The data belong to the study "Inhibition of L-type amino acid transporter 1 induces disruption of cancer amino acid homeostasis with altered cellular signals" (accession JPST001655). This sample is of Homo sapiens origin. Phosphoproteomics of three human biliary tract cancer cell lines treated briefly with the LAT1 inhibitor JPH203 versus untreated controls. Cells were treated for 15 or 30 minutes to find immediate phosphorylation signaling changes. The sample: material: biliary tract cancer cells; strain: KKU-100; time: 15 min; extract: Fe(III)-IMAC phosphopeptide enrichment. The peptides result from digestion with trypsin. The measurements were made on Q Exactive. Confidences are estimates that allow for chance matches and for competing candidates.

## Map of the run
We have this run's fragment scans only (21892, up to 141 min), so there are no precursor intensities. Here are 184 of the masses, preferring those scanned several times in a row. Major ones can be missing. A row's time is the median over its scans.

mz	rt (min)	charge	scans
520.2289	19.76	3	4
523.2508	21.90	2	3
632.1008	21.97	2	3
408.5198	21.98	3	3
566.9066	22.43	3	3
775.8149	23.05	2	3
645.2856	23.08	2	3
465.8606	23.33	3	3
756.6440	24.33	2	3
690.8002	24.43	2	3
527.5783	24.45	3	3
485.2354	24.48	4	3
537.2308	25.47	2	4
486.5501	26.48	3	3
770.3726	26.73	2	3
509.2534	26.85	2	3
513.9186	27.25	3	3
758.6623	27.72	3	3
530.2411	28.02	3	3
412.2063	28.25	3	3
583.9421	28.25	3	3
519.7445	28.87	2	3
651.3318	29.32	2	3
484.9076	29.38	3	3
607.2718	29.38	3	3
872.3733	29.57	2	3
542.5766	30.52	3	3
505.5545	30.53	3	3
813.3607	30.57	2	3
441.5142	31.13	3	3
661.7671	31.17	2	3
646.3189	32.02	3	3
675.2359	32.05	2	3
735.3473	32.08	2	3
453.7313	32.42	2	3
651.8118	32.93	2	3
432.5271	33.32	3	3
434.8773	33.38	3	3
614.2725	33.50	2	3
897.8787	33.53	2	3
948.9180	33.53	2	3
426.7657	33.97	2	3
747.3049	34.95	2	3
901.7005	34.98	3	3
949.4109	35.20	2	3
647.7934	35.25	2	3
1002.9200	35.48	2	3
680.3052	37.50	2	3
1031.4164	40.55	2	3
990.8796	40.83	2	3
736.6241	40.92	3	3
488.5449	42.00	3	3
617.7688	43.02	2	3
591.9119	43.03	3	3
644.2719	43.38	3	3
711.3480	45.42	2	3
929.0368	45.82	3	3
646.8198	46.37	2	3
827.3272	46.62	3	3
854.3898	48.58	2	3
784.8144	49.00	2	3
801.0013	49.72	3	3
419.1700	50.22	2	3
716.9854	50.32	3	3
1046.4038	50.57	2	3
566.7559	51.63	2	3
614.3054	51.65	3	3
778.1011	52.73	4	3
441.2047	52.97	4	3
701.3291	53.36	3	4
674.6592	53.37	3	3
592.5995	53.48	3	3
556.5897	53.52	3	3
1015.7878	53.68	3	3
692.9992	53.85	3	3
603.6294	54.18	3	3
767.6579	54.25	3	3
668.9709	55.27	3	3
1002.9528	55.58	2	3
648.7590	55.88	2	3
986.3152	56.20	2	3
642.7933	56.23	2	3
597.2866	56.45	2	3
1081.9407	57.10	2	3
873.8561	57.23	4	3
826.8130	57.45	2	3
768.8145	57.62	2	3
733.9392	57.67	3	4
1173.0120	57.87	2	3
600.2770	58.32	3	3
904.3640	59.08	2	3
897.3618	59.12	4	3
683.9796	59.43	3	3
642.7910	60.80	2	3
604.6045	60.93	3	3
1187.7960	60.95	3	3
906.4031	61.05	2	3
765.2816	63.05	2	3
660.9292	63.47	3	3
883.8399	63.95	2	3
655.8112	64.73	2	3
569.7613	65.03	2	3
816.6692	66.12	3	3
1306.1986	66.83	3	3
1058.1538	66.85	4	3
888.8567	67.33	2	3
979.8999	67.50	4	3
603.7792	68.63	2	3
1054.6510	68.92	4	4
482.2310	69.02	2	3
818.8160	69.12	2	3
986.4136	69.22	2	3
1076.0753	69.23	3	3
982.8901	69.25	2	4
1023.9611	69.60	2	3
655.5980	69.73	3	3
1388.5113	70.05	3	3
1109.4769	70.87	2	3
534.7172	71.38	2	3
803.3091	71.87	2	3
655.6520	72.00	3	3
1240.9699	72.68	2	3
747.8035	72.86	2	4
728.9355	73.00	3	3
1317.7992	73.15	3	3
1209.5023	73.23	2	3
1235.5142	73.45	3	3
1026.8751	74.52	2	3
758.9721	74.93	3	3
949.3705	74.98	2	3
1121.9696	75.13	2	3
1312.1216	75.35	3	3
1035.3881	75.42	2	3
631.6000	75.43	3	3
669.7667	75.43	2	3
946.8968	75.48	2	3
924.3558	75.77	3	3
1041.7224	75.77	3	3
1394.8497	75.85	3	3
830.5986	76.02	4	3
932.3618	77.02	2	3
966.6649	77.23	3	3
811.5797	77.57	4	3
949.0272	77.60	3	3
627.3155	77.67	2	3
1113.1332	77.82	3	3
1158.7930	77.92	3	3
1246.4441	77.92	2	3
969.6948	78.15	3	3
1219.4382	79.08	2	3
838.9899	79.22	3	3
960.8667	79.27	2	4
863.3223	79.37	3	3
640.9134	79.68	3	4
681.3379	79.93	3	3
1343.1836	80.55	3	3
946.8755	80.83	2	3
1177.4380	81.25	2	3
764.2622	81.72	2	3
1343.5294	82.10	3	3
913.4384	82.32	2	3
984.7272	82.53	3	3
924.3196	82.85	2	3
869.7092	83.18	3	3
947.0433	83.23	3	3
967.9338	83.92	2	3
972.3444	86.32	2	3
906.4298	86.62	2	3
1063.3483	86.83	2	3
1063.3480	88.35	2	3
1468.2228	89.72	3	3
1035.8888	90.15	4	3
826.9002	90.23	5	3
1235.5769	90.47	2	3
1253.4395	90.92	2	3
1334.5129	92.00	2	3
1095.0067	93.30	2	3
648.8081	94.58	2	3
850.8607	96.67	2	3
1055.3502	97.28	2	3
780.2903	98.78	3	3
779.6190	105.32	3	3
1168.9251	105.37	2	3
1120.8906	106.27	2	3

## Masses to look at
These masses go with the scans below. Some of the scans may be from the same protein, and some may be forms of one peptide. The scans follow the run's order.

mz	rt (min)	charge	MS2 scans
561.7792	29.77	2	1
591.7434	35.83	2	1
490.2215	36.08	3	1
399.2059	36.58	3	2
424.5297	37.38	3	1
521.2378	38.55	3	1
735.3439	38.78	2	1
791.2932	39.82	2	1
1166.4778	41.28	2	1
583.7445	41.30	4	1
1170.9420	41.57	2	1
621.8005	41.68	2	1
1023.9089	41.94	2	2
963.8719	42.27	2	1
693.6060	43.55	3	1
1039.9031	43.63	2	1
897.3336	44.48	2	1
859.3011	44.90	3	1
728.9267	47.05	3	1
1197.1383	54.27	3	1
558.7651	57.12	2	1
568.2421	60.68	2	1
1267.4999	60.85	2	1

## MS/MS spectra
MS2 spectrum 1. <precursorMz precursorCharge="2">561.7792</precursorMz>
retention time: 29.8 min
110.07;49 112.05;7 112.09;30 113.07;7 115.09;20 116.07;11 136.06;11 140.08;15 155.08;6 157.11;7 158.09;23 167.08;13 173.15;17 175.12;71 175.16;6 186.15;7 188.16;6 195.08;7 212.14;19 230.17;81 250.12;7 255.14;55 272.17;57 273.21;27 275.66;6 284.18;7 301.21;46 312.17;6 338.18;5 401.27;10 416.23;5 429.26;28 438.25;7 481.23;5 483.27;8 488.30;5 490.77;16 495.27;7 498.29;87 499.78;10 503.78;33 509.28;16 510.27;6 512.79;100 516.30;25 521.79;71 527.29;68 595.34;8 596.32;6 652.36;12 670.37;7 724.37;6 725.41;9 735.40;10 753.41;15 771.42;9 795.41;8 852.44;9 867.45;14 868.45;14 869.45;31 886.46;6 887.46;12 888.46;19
Top candidate: [TMT6plex]-AQS[Phospho]PGTPR - firm, 99%
What each peak is:
112.09,imm R-NH3
155.08,internal PG
157.11,y1-H2O
158.09,y1-NH3
175.12,y1
230.17,whole tag
255.14,y2-NH3
272.17,y2
273.21,a1
301.21,b1
401.27,a2
429.26,b2
498.29,b3-H3PO4
509.28,y5-H2O
510.27,y5-NH3
512.79,p-H3PO4^2
527.29,y5
595.34,b4-H3PO4
596.32,y6-H3PO4
652.36,b5-H3PO4
724.37,y7-H3PO4
753.41,b6-H3PO4

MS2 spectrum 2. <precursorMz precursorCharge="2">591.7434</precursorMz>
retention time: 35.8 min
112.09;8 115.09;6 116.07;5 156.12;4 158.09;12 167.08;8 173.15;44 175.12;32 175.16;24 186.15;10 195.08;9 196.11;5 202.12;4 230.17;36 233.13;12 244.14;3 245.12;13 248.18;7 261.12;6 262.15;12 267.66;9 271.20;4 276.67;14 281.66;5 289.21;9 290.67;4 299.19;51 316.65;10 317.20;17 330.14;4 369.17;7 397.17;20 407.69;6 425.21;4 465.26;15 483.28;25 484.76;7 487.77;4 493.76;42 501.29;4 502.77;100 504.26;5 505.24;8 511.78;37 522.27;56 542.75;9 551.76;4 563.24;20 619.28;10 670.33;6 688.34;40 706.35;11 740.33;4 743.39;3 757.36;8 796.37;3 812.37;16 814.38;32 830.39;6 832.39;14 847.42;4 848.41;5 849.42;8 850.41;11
Top candidate: [TMT6plex]-S[Phospho]PS[Phospho]PYSR - firm, 99%
What each peak is:
112.09,imm R-NH3
158.09,y1-NH3
175.12,y1
230.17,whole tag
244.14,y2-H2O
245.12,y2-NH3
262.15,y2
369.17,a1
397.17,b1
425.21,y3
504.26,y4-H2O
505.24,y4-NH3
522.27,y4
542.75,p-H3PO4^2
563.24,b3-H3PO4
688.34,y6-H3PO4

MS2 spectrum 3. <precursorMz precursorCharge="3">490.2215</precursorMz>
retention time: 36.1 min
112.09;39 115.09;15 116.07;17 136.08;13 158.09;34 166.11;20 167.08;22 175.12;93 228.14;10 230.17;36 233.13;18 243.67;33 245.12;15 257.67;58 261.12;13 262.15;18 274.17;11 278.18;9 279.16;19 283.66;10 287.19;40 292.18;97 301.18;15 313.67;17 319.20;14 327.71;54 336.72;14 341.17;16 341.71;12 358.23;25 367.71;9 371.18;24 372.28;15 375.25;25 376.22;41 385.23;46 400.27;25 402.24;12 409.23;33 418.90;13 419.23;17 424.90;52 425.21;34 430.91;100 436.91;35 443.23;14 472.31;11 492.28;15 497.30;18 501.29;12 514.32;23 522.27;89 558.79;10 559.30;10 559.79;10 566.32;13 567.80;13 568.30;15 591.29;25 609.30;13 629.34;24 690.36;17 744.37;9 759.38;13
Top candidate: [TMT6plex]-QRS[Phospho]VS[Phospho]PYSR - firm, 99%
What each peak is:
112.09,imm R-NH3
136.08,imm Y
158.09,y1-NH3
175.12,y1
230.17,whole tag
245.12,y2-NH3
257.67,b2^2
262.15,y2
292.18,b3-H3PO4^2
341.17,b3^2
341.71,b4-H3PO4^2
358.23,b1
425.21,y3
497.30,b2-NH3
522.27,y4
591.29,y5-H3PO4
690.36,y6-H3PO4

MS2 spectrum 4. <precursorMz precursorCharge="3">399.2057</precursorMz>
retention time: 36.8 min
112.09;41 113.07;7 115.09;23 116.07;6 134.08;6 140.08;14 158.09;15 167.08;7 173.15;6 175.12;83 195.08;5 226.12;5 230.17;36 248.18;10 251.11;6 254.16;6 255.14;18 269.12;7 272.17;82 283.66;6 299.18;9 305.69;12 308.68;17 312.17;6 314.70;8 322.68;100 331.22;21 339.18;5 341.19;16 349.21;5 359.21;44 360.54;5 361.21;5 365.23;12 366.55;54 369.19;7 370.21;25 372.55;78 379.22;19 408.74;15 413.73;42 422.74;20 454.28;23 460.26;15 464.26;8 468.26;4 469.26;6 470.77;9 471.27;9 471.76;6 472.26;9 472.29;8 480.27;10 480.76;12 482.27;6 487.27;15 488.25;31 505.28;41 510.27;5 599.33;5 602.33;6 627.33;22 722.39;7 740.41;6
Top candidate: [TMT6plex]-EERLS[Phospho]PR - firm, 99%
What each peak is:
112.09,imm R-NH3
158.09,y1-NH3
175.12,y1
230.17,whole tag
254.16,y2-H2O
255.14,y2-NH3
272.17,y2
305.69,y5-H3PO4^2
322.68,b3^2
331.22,a1
341.19,y3-H3PO4
359.21,b1
366.55,p-H3PO4^3
379.22,b4^2
413.73,b5-H3PO4^2
454.28,y4-H3PO4
460.26,a2
488.25,b2
627.33,b3-NH3
740.41,b4-NH3

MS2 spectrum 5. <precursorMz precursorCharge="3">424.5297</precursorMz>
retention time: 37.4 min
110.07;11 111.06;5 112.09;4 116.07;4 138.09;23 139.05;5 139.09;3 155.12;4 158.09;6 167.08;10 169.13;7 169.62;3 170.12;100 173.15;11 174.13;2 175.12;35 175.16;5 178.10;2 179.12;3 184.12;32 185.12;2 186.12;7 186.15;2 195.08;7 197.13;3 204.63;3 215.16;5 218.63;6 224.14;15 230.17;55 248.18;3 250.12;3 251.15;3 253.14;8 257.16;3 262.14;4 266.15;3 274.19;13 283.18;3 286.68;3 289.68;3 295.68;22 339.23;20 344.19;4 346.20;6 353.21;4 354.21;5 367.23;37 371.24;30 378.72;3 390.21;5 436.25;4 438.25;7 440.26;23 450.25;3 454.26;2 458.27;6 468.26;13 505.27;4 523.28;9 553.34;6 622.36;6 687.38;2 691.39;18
Top candidate: [TMT6plex]-HSS[Phospho]IS[Phospho]PVR - fair, 70%; else [TMT6plex]-HS[Phospho]SIS[Phospho]PVR - speculative, 30%
What each peak is (first sequence):
110.07,imm H
112.09,imm R-NH3
158.09,y1-NH3
175.12,y1
184.12,b1^2
186.12,y3^2
218.63,b2-H2O^2
230.17,whole tag
257.16,y2-NH3
262.14,b3-H3PO4^2
274.19,y2
339.23,a1
354.21,y3-NH3
367.23,b1
371.24,y3
436.25,b2-H2O
440.26,y4-H3PO4
454.26,b2
523.28,b3-H3PO4
553.34,y5-H3PO4

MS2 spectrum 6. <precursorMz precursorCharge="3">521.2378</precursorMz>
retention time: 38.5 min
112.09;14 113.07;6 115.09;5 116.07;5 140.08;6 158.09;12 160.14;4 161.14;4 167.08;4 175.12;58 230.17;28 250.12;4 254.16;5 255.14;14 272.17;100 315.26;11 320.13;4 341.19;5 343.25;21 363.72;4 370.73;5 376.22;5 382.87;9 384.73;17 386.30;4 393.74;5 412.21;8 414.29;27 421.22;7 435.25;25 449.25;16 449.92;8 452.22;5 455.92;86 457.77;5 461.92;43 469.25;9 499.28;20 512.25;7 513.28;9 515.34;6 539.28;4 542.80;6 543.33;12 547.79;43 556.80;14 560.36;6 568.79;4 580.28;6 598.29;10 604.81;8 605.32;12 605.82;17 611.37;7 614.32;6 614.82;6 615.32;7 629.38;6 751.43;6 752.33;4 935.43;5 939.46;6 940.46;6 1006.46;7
Top candidate: [TMT6plex]-LAES[Phospho]REQS[Phospho]PR - firm, 99%
What each peak is:
112.09,imm R-NH3
158.09,y1-NH3
175.12,y1
230.17,whole tag
254.16,y2-H2O
255.14,y2-NH3
272.17,y2
315.26,a1
341.19,y3-H3PO4
343.25,b1
384.73,b5-H3PO4^2
386.30,a2
414.29,b2
449.25,b6-H3PO4^2
469.25,y4-H3PO4
513.28,b7-H3PO4^2
515.34,a3
543.33,b3
598.29,y5-H3PO4

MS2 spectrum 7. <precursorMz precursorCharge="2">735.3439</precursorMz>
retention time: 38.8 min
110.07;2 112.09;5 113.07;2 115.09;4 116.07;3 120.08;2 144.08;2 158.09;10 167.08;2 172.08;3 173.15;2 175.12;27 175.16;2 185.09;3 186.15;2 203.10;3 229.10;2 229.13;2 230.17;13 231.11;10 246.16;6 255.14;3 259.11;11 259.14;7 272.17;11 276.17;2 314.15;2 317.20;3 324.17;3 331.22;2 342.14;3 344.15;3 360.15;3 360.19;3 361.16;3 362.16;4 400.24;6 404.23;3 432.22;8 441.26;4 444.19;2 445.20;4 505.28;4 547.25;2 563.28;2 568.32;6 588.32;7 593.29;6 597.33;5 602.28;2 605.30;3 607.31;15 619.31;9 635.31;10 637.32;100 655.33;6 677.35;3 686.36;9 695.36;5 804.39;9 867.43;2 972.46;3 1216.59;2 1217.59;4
Top candidate: [TMT6plex]-SSTPSDINS[Phospho]PR - firm, 99%
What each peak is:
112.09,imm R-NH3
158.09,y1-NH3
175.12,y1
230.17,whole tag
255.14,y2-NH3
272.17,y2
317.20,b1
404.23,b2
505.28,b3
568.32,y5-H3PO4
686.36,p-H3PO4^2
804.39,b6
867.43,y8-H3PO4

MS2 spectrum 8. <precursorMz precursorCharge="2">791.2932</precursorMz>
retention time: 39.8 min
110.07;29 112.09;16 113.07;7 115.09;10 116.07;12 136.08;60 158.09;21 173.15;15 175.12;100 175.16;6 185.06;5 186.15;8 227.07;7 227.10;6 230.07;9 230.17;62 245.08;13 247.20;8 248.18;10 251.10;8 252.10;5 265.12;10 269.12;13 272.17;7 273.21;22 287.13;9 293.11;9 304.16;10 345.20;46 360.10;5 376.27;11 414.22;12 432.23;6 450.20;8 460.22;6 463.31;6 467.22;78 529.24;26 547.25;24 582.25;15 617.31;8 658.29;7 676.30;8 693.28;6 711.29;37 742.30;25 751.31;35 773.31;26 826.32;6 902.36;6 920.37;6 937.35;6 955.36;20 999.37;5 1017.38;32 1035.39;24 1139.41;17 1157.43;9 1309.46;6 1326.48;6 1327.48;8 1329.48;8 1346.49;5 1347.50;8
Top candidate: [TMT6plex]-DS[Phospho]DEDEDYER - firm, 99%
What each peak is:
112.09,imm R-NH3
136.08,imm Y
158.09,y1-NH3
175.12,y1
227.07,internal DE-H2O
230.17,whole tag
245.08,internal DE
265.12,internal YE-CO
287.13,y2-NH3
293.11,internal YE
304.16,y2
345.20,b1
360.10,internal DED
414.22,b2-H3PO4
450.20,y3-NH3
467.22,y3
529.24,b3-H3PO4
582.25,y4
658.29,b4-H3PO4
693.28,y5-H2O
711.29,y5
742.30,p-H3PO4^2
773.31,b5-H3PO4
826.32,y6
902.36,b6-H3PO4
937.35,y7-H2O
955.36,y7
1017.38,b7-H3PO4
1139.41,y9-H3PO4

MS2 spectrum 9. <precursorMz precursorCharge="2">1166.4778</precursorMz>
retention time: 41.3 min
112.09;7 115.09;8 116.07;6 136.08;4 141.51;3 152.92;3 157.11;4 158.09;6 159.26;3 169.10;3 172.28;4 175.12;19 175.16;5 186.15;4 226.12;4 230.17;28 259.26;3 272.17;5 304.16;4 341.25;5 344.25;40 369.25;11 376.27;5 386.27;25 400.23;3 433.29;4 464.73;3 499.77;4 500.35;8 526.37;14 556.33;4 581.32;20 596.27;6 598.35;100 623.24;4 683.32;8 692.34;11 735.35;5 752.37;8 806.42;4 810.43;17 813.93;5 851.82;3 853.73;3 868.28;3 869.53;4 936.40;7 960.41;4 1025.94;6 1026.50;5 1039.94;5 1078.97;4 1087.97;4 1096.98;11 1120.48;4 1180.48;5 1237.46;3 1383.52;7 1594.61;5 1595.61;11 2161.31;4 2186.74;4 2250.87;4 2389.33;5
Top candidate: [TMT6plex]-RPDPDS[Phospho]DEDEDYERER - good, 90%
What each peak is:
112.09,imm R-NH3
136.08,imm Y
157.11,y1-H2O
158.09,y1-NH3
175.12,y1
230.17,whole tag
304.16,y2
386.27,b1
581.32,b3-NH3
598.35,b3
752.37,y5
810.43,b5

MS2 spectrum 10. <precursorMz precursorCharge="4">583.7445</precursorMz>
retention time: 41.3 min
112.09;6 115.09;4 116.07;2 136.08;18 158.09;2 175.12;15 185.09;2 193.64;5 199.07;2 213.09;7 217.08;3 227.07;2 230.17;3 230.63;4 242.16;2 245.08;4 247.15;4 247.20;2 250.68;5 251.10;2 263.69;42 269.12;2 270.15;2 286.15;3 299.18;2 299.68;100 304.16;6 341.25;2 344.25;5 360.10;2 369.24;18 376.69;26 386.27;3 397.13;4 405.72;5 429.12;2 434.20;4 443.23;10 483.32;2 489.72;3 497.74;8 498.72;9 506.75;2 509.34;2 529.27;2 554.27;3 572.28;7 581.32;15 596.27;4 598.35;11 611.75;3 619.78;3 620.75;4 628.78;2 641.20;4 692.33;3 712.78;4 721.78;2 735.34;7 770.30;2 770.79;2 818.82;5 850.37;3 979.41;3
Same neutral mass as scan 9, at another charge and at about the same time. Recurring here: scan 9's b1, b3, y1 and y2.
Top candidate: [TMT6plex]-RPDPDS[Phospho]DEDEDYERER - firm, 99%
What each peak is:
112.09,imm R-NH3
136.08,imm Y
158.09,y1-NH3
175.12,y1
185.09,internal PD-CO
193.64,b1^2
213.09,internal PD
217.08,internal DE-CO
227.07,internal DE-H2O
230.17,whole tag
230.63,y3^2
242.16,b2^2
245.08,internal DE
286.15,y2-H2O
299.68,b3^2
304.16,y2
360.10,internal DED
376.69,y5^2
386.27,b1
405.72,b5^2
434.20,y6^2
443.23,y3-NH3
483.32,b2
489.72,y7-H2O^2
497.74,b7-H3PO4^2
498.72,y7^2
572.28,y4-NH3
581.32,b3-NH3
598.35,b3
611.75,y9-H2O^2
619.78,b9-H3PO4^2
620.75,y9^2
712.78,y11-H3PO4^2
735.34,y5-NH3
770.30,y12-H3PO4^2
770.79,y12-H3PO4^2 isotope
818.82,y13-H3PO4^2
850.37,y6-NH3
979.41,y7-NH3

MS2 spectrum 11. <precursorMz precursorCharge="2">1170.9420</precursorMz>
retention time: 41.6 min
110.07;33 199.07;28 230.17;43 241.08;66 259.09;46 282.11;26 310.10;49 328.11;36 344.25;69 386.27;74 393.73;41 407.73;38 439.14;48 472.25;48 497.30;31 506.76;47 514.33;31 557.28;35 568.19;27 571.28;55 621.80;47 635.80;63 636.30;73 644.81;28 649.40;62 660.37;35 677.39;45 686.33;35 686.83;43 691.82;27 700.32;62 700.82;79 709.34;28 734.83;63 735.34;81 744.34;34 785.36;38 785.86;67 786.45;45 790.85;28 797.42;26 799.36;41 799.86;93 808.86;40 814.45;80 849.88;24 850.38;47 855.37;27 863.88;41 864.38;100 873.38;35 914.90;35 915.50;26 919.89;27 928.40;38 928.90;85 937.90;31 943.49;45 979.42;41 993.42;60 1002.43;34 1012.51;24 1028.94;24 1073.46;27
Top candidate: [TMT6plex]-RQYHES[Phospho]EEES[Phospho]EEEEAA - firm, 99%
What each peak is:
110.07,imm H
230.17,whole tag
386.27,b1
497.30,b2-NH3
514.33,b2
635.80,b8-H3PO4^2
636.30,b8-H3PO4^2 isotope
649.40,a3
660.37,b3-NH3
677.39,b3
700.32,b9-H3PO4^2
700.82,b9-H3PO4^2 isotope
786.45,a4
797.42,b4-NH3
814.45,b4
915.50,a5
943.49,b5
1012.51,b6-H3PO4

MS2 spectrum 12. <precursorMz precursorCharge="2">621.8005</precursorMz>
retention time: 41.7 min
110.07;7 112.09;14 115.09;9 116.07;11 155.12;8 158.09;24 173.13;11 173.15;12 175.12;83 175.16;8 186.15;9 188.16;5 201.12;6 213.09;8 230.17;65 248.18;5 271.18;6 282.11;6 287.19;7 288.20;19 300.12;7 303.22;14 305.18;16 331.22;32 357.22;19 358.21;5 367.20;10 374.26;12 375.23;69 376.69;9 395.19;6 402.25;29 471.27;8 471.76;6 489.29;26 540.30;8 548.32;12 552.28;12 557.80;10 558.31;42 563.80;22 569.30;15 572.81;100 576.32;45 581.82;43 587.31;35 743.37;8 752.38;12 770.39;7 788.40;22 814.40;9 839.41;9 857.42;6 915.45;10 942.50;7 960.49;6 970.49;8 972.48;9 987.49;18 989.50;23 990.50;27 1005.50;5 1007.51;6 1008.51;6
Top candidate: [TMT6plex]-TASS[Phospho]PDSLR - good, 95%
What each peak is:
112.09,imm R-NH3
158.09,y1-NH3
173.13,internal SL-CO
175.12,y1
201.12,internal SL
213.09,internal PD
230.17,whole tag
271.18,y2-NH3
282.11,internal PDS-H2O
288.20,y2
300.12,internal PDS
303.22,a1
331.22,b1
357.22,y3-H2O
358.21,y3-NH3
374.26,a2
375.23,y3
402.25,b2
471.27,b3-H2O
489.29,b3
558.31,b4-H3PO4
569.30,y5-H2O
572.81,p-H3PO4^2
587.31,y5
743.37,y7-H3PO4
770.39,b6-H3PO4
814.40,y8-H3PO4
857.42,b7-H3PO4

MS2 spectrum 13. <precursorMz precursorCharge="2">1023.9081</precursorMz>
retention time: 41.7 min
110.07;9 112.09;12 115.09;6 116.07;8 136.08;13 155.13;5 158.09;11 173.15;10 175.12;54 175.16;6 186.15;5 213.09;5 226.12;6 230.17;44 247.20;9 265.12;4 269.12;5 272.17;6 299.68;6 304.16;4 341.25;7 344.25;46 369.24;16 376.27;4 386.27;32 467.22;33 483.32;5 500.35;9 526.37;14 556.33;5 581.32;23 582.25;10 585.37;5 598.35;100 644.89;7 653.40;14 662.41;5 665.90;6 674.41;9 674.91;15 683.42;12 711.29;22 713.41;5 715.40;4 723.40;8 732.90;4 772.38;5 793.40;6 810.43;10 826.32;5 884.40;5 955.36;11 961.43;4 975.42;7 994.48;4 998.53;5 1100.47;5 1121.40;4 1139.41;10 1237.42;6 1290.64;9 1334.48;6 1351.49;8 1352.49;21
Compared with scan 9, this peptide measures about 285.14 Da lighter. Shared peaks include scan 9's b1, b3, b5, y1 and y2. Shifted by that mass: that scan's y5 to 467.22 (y3 here).
Top candidate: [TMT6plex]-RPDPDS[Phospho]DEDEDYER - firm, 99%
What each peak is:
112.09,imm R-NH3
136.08,imm Y
158.09,y1-NH3
175.12,y1
213.09,internal PD
230.17,whole tag
304.16,y2
386.27,b1
467.22,y3
483.32,b2
581.32,b3-NH3
582.25,y4
598.35,b3
711.29,y5
793.40,b5-NH3
810.43,b5
826.32,y6
955.36,y7
994.48,b7-H3PO4
1139.41,y9-H3PO4
1351.49,y11-H3PO4

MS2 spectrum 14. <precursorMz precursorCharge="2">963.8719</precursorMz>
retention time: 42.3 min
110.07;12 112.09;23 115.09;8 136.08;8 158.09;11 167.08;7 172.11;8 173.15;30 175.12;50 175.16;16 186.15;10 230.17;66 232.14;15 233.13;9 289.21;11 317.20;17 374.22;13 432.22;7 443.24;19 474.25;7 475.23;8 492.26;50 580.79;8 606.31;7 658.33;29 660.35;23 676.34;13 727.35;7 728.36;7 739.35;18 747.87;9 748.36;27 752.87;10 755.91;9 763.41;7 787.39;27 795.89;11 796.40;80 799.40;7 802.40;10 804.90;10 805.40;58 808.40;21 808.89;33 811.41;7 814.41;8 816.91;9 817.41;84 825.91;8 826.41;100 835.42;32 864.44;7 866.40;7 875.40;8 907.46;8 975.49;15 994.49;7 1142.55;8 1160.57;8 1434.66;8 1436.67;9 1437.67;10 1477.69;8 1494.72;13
Top candidate: [TMT6plex]-SGS[Phospho]YSGRS[Phospho]PS[Phospho]PYGR - tentative, 45%; else [TMT6plex]-SGS[Phospho]YS[Phospho]GRS[Phospho]PSPYGR - speculative, 15%; else [TMT6plex]-SGSYS[Phospho]GRS[Phospho]PS[Phospho]PYGR - speculative, 15%; else [TMT6plex]-SGS[Phospho]YS[Phospho]GRSPS[Phospho]PYGR - speculative, 5%
What each peak is (first sequence):
112.09,imm R-NH3
136.08,imm Y
158.09,y1-NH3
175.12,y1
230.17,whole tag
232.14,y2
289.21,a1
317.20,b1
374.22,b2
443.24,b3-H3PO4
474.25,y4-H2O
475.23,y4-NH3
492.26,y4
606.31,b4-H3PO4
658.33,y6-H3PO4

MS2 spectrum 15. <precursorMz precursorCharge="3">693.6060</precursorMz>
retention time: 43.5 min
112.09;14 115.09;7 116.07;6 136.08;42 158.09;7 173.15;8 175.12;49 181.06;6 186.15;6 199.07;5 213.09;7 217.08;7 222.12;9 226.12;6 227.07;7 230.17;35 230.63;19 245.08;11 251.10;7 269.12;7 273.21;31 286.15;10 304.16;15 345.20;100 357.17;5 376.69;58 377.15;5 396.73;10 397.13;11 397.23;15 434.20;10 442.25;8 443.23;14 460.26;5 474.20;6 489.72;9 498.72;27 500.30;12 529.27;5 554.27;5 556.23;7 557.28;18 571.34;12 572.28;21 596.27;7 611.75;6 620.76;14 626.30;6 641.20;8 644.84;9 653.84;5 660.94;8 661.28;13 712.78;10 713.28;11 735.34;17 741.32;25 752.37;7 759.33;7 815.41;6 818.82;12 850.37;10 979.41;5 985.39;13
Compared with scan 9, the neutral mass is about 253.14 Da lighter. The peaks in common include that scan's y1, y2 and y5. Shifted by that mass: scan 9's b3 to 345.20 (b1 here), b5 to 557.28 (b3 here).
Top candidate: [TMT6plex]-DPDS[Phospho]DEDEDYERER - firm, 99%
What each peak is:
112.09,imm R-NH3
136.08,imm Y
158.09,y1-NH3
175.12,y1
213.09,internal PD
217.08,internal DE-CO
222.12,y3-NH3^2
227.07,internal DE-H2O
230.17,whole tag
230.63,y3^2
245.08,internal DE
286.15,y2-H2O
304.16,y2
345.20,b1
376.69,y5^2
434.20,y6^2
442.25,b2
443.23,y3-NH3
460.26,y3
489.72,y7-H2O^2
498.72,y7^2
556.23,y8^2
557.28,b3
572.28,y4-NH3
611.75,y9-H2O^2
620.76,y9^2
626.30,b4-H3PO4
660.94,p-H3PO4^3
661.28,p-H3PO4^3 isotope
712.78,y11-H3PO4^2
713.28,y11-H3PO4^2 isotope
735.34,y5-NH3
741.32,b5-H3PO4
752.37,y5
818.82,y13-H3PO4^2
850.37,y6-NH3
979.41,y7-NH3
985.39,b7-H3PO4

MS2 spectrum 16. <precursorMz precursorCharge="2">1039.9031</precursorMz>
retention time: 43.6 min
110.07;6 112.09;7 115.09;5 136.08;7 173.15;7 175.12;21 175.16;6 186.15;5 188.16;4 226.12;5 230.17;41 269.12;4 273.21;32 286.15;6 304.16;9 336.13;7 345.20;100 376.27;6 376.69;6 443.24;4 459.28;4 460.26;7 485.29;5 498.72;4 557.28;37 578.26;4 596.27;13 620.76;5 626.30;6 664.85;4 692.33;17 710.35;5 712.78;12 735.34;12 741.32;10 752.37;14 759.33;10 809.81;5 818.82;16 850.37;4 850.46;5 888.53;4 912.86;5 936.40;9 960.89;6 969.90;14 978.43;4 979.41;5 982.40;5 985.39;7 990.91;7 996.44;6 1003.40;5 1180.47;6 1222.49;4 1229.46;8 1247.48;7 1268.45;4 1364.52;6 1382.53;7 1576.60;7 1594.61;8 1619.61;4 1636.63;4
Same neutral mass as scan 15, in a different charge state and at about the same time. Recurring here: that scan's b1, b3, y1, y2, y3, y5, y7^2 and y9^2.
Top candidate: [TMT6plex]-DPDS[Phospho]DEDEDYERER - firm, 99%
What each peak is:
112.09,imm R-NH3
136.08,imm Y
175.12,y1
230.17,whole tag
286.15,y2-H2O
304.16,y2
345.20,b1
443.24,y3-NH3
460.26,y3
498.72,y7^2
557.28,b3
578.26,internal YERE
620.76,y9^2
626.30,b4-H3PO4
712.78,y11-H3PO4^2
735.34,y5-NH3
741.32,b5-H3PO4
752.37,y5
818.82,y13-H3PO4^2
850.37,y6-NH3
978.43,y7-H2O
979.41,y7-NH3
985.39,b7-H3PO4
990.91,p-H3PO4^2
996.44,y7
1222.49,y9-H2O
1229.46,b9-H3PO4
1636.63,y13-H3PO4

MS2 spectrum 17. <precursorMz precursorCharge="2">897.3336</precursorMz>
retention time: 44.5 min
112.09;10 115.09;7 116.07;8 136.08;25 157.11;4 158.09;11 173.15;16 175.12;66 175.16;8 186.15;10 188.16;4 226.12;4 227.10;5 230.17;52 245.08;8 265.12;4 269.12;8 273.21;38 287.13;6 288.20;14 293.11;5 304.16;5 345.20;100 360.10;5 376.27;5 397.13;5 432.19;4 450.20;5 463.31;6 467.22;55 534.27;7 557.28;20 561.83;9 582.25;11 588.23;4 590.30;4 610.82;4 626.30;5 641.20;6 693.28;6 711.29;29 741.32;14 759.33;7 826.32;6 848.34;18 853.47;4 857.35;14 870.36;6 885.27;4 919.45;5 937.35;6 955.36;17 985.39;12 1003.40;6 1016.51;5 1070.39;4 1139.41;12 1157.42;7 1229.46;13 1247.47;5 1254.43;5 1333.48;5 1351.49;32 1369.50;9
Relative to scan 8, this peptide measures about 212.08 Da heavier. The peaks in common include that scan's b1, y1, y2, y3, y4, y5, y6 and y7.
Top candidate: [TMT6plex]-DPDS[Phospho]DEDEDYER - firm, 99%
What each peak is:
112.09,imm R-NH3
136.08,imm Y
157.11,y1-H2O
158.09,y1-NH3
175.12,y1
230.17,whole tag
245.08,internal DE
265.12,internal YE-CO
287.13,y2-NH3
293.11,internal YE
304.16,y2
345.20,b1
360.10,internal DED
450.20,y3-NH3
467.22,y3
557.28,b3
582.25,y4
626.30,b4-H3PO4
693.28,y5-H2O
711.29,y5
741.32,b5-H3PO4
826.32,y6
848.34,p-H3PO4^2
870.36,b6-H3PO4
937.35,y7-H2O
955.36,y7
985.39,b7-H3PO4
1070.39,y8
1139.41,y9-H3PO4
1229.46,b9-H3PO4
1254.43,y10-H3PO4
1351.49,y11-H3PO4

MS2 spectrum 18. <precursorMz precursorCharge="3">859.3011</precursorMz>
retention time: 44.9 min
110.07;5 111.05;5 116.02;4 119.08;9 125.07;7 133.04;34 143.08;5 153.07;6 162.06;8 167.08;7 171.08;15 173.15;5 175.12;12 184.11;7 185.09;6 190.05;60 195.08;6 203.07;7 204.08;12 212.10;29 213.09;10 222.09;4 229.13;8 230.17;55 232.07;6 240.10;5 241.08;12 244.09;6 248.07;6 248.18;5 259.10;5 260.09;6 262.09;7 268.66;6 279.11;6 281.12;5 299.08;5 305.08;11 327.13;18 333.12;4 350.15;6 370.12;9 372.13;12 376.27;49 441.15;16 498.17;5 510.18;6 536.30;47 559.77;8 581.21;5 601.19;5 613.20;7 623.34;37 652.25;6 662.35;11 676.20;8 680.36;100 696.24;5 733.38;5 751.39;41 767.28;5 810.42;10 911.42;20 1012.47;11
Top candidate: [Acetyl]-M[Oxidation]DPNC[Carbamidomethyl]S[Phospho]C[Carbamidomethyl]AAGDSC[Carbamidomethyl]TC[Carbamidomethyl]AGSC[Carbamidomethyl]K[TMT6plex] - tentative, 55%; else [Acetyl]-M[Oxidation]DPNC[Carbamidomethyl]SC[Carbamidomethyl]AAGDS[Phospho]C[Carbamidomethyl]TC[Carbamidomethyl]AGSC[Carbamidomethyl]K[TMT6plex] - tentative, 40%
What each peak is (first sequence):
133.04,imm C(cam)
143.08,internal AA
162.06,a1
184.11,internal PN-CO
185.09,internal DP-CO
190.05,b1
203.07,internal DS
204.08,internal C[Carbamidomethyl]A-CO
212.10,internal PN
213.09,internal DP
230.17,whole tag
232.07,internal C[Carbamidomethyl]A
241.08,b2-CH4SO
244.09,internal AGD
248.07,internal SC[Carbamidomethyl]
260.09,internal GDS
262.09,internal C[Carbamidomethyl]T
268.66,y2^2
305.08,b2
327.13,internal DPN
333.12,internal TC[Carbamidomethyl]A
372.13,internal PNC[Carbamidomethyl]
376.27,y1
536.30,y2
623.34,y3
662.35,y4-H2O
676.20,b5
680.36,y4
733.38,y5-H2O
751.39,y5
911.42,y6
1012.47,y7

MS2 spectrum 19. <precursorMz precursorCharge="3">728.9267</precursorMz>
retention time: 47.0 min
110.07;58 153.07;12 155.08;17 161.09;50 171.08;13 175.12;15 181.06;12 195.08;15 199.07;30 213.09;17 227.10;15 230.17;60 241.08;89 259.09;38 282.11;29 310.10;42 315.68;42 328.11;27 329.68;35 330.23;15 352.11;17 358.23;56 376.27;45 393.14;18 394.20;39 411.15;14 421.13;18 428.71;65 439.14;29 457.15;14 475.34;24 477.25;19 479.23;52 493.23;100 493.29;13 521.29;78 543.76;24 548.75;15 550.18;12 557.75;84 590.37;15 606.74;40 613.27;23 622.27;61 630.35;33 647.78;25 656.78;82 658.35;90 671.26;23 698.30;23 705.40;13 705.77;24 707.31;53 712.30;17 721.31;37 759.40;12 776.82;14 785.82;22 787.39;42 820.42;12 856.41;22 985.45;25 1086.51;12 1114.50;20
Relative to scan 11, the neutral mass is about 156.11 Da lighter. Moved by the same mass: scan 11's b2 to 358.23 (b1 here), b3 to 521.29 (b2 here), b4 to 658.35 (b3 here), b5 to 787.39 (b4 here).
Top candidate: [TMT6plex]-QYHES[Phospho]EEES[Phospho]EEEEAA - firm, 99%
What each peak is:
110.07,imm H
161.09,y2
230.17,whole tag
241.08,internal EE-H2O
259.09,internal EE
329.68,b3^2
330.23,a1
358.23,b1
394.20,b4^2
428.71,b5-H3PO4^2
493.23,b6-H3PO4^2
521.29,b2
557.75,b7-H3PO4^2
606.74,b7^2
622.27,b8-H3PO4^2
630.35,a3
658.35,b3
671.26,b8^2
705.77,b9-H3PO4^2
759.40,a4
787.39,b4
856.41,b5-H3PO4
985.45,b6-H3PO4
1114.50,b7-H3PO4

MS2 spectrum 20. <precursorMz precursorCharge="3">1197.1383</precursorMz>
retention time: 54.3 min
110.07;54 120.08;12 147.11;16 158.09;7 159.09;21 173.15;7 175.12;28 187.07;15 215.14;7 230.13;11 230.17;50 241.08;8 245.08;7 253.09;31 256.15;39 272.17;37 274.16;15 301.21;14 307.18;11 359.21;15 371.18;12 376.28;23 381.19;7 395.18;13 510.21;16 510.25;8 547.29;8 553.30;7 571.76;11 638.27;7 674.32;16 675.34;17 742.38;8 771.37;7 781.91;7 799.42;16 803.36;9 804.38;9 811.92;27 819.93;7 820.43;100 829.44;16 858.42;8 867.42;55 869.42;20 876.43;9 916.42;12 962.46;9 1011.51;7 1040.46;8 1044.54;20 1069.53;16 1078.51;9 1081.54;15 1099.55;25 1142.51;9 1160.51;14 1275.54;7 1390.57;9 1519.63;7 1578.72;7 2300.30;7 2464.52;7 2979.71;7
Top candidate: none found

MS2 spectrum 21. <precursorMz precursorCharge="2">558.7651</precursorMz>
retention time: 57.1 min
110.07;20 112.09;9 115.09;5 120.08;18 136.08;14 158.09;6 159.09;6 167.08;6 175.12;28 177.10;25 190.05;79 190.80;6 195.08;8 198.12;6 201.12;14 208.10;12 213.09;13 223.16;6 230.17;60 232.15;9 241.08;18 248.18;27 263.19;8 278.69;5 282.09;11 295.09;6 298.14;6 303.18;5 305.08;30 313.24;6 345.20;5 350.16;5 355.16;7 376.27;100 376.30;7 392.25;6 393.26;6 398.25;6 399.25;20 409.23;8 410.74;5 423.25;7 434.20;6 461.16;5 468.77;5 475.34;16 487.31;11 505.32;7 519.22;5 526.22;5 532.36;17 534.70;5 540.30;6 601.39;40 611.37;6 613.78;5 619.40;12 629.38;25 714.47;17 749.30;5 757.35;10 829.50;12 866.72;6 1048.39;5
Top candidate: [Acetyl]-M[Oxidation]DLS[Phospho]GVK[TMT6plex] - good, 90%; else [Acetyl]-M[Oxidation]DIS[Phospho]GVK[TMT6plex] - speculative, 10%
What each peak is (first sequence):
190.05,b1
230.17,whole tag
241.08,b2-CH4SO
305.08,b2
376.27,y1
475.34,y2
532.36,y3
601.39,y4-H3PO4
714.47,y5-H3PO4
829.50,y6-H3PO4

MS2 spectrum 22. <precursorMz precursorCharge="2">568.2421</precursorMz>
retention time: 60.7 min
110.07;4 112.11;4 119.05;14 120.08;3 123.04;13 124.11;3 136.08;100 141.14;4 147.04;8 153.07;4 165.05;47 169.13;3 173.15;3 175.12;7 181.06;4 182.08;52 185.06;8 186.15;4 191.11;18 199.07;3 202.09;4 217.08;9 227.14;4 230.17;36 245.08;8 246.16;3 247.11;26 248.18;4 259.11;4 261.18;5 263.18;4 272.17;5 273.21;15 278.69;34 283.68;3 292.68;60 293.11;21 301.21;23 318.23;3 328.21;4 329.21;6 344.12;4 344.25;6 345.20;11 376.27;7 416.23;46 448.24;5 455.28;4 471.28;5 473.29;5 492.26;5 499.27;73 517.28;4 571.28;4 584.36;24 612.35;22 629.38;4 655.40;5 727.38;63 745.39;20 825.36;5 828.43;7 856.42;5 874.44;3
Top candidate: [TMT6plex]-ADT[Phospho]LDEY - good, 95%
What each peak is:
136.08,imm Y
182.08,y1
217.08,internal DE-CO
230.17,whole tag
245.08,internal DE
273.21,a1
293.11,y2-H2O
301.21,b1
416.23,b2
499.27,b3-H3PO4
612.35,b4-H3PO4
727.38,b5-H3PO4
825.36,b5
856.42,b6-H3PO4

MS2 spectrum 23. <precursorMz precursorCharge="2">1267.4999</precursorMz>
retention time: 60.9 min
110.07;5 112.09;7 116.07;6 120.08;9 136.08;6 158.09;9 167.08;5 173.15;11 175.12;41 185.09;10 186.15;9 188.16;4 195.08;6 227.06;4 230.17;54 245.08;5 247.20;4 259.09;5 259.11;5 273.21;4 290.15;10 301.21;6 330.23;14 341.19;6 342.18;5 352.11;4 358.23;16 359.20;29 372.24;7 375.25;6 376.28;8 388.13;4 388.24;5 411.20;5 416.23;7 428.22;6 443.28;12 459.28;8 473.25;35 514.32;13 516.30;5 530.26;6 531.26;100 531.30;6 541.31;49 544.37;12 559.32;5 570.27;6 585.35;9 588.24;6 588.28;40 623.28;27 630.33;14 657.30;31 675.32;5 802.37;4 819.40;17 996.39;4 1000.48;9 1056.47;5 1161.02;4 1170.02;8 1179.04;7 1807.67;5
Top candidate: [TMT6plex]-QDDSPS[Phospho]GASYGQDYDLS[Phospho]PSR - tentative, 40%; else [TMT6plex]-QDDS[Phospho]PSGASYGQDYDLS[Phospho]PSR - speculative, 25%; else [TMT6plex]-QDDSPSGAS[Phospho]YGQDYDLS[Phospho]PSR - speculative, 10%; else [TMT6plex]-QDDSPSGASY[Phospho]GQDYDLS[Phospho]PSR - speculative, 10%
What each peak is (first sequence):
112.09,imm R-NH3
136.08,imm Y
158.09,y1-NH3
167.08,internal SP-H2O
175.12,y1
185.09,internal SP
230.17,whole tag
330.23,a1
341.19,y3-H2O
342.18,y3-NH3
358.23,b1
359.20,y3
428.22,y4-H3PO4
473.25,b2
541.31,y5-H3PO4
570.27,b3-H2O
588.28,b3
657.30,b4-H2O
675.32,b4
819.40,y7-H3PO4
996.39,b7
1056.47,b9-H3PO4

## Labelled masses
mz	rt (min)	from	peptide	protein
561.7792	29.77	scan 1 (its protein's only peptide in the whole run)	[TMT6plex]-AQS[Phospho]PGTPR	KANK1 (rests on one peptide)
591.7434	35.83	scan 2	[TMT6plex]-S[Phospho]PS[Phospho]PYSR	CDK12 (or a close relative)
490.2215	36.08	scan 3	[TMT6plex]-QRS[Phospho]VS[Phospho]PYSR	CDK12
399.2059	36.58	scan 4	[TMT6plex]-EERLS[Phospho]PR	PPP1R18
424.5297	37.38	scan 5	[TMT6plex]-HSS[Phospho]IS[Phospho]PVR (site uncertain)	CDK12
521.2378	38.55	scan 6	[TMT6plex]-LAES[Phospho]REQS[Phospho]PR	PPP1R18
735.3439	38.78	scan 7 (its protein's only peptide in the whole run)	[TMT6plex]-SSTPSDINS[Phospho]PR	KAZN (rests on one peptide)
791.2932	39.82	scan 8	[TMT6plex]-DS[Phospho]DEDEDYER	RBM17
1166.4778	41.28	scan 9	[TMT6plex]-RPDPDS[Phospho]DEDEDYERER	RBM17
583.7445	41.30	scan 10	[TMT6plex]-RPDPDS[Phospho]DEDEDYERER	RBM17
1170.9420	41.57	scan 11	[TMT6plex]-RQYHES[Phospho]EEES[Phospho]EEEEAA	EIF1AD
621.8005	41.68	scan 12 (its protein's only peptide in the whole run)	[TMT6plex]-TASS[Phospho]PDSLR	PLXNA1 (or a close relative) (rests on one peptide)
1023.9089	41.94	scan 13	[TMT6plex]-RPDPDS[Phospho]DEDEDYER	RBM17
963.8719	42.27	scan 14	[TMT6plex]-SGS[Phospho]YSGRS[Phospho]PS[Phospho]PYGR (site uncertain)	CDK12
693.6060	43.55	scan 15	[TMT6plex]-DPDS[Phospho]DEDEDYERER	RBM17
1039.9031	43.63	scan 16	[TMT6plex]-DPDS[Phospho]DEDEDYERER	RBM17
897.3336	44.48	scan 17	[TMT6plex]-DPDS[Phospho]DEDEDYER	RBM17
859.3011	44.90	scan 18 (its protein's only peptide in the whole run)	[Acetyl]-M[Oxidation]DPNC[Carbamidomethyl]S[Phospho]C[Carbamidomethyl]AAGDSC[Carbamidomethyl]TC[Carbamidomethyl]AGSC[Carbamidomethyl]K[TMT6plex] (site uncertain)	MT2A (rests on one peptide)
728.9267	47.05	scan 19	[TMT6plex]-QYHES[Phospho]EEES[Phospho]EEEEAA	EIF1AD
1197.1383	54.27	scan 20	unassigned	-
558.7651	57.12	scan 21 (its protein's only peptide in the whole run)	[Acetyl]-M[Oxidation]DLS[Phospho]GVK[TMT6plex]	RNPS1 (or a close relative) (rests on one peptide)
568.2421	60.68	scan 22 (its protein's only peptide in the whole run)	[TMT6plex]-ADT[Phospho]LDEY	LSM1 (rests on one peptide)
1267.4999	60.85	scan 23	[TMT6plex]-QDDSPS[Phospho]GASYGQDYDLS[Phospho]PSR (site uncertain)	CDK12

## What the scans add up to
- Scans 2, 3, 5, 14 and 23: 5 peptides of Cyclin-dependent kinase 12 (CDK12, Q9NYV4). These scans cover residues 233-252, 291-297, 299-307, 316-329 and 381-388 of its 1490 residues. 1 of the peptides could also come from a close relative.
- Scans 4 and 6: 2 peptides of Phostensin (PPP1R18, Q6NYC8). These scans cover residues 141-147 and 206-215 of its 613 residues.
- Scans 8, 9, 10, 13, 15, 16 and 17: 5 peptides of Splicing factor 45 (RBM17, Q96I25). These scans cover residues 150-165 of its 401 residues.
- Scans 11 and 19: 2 peptides of Probable RNA-binding protein EIF1AD (EIF1AD, Q8N9N8). These scans cover residues 150-165 of its 165 residues.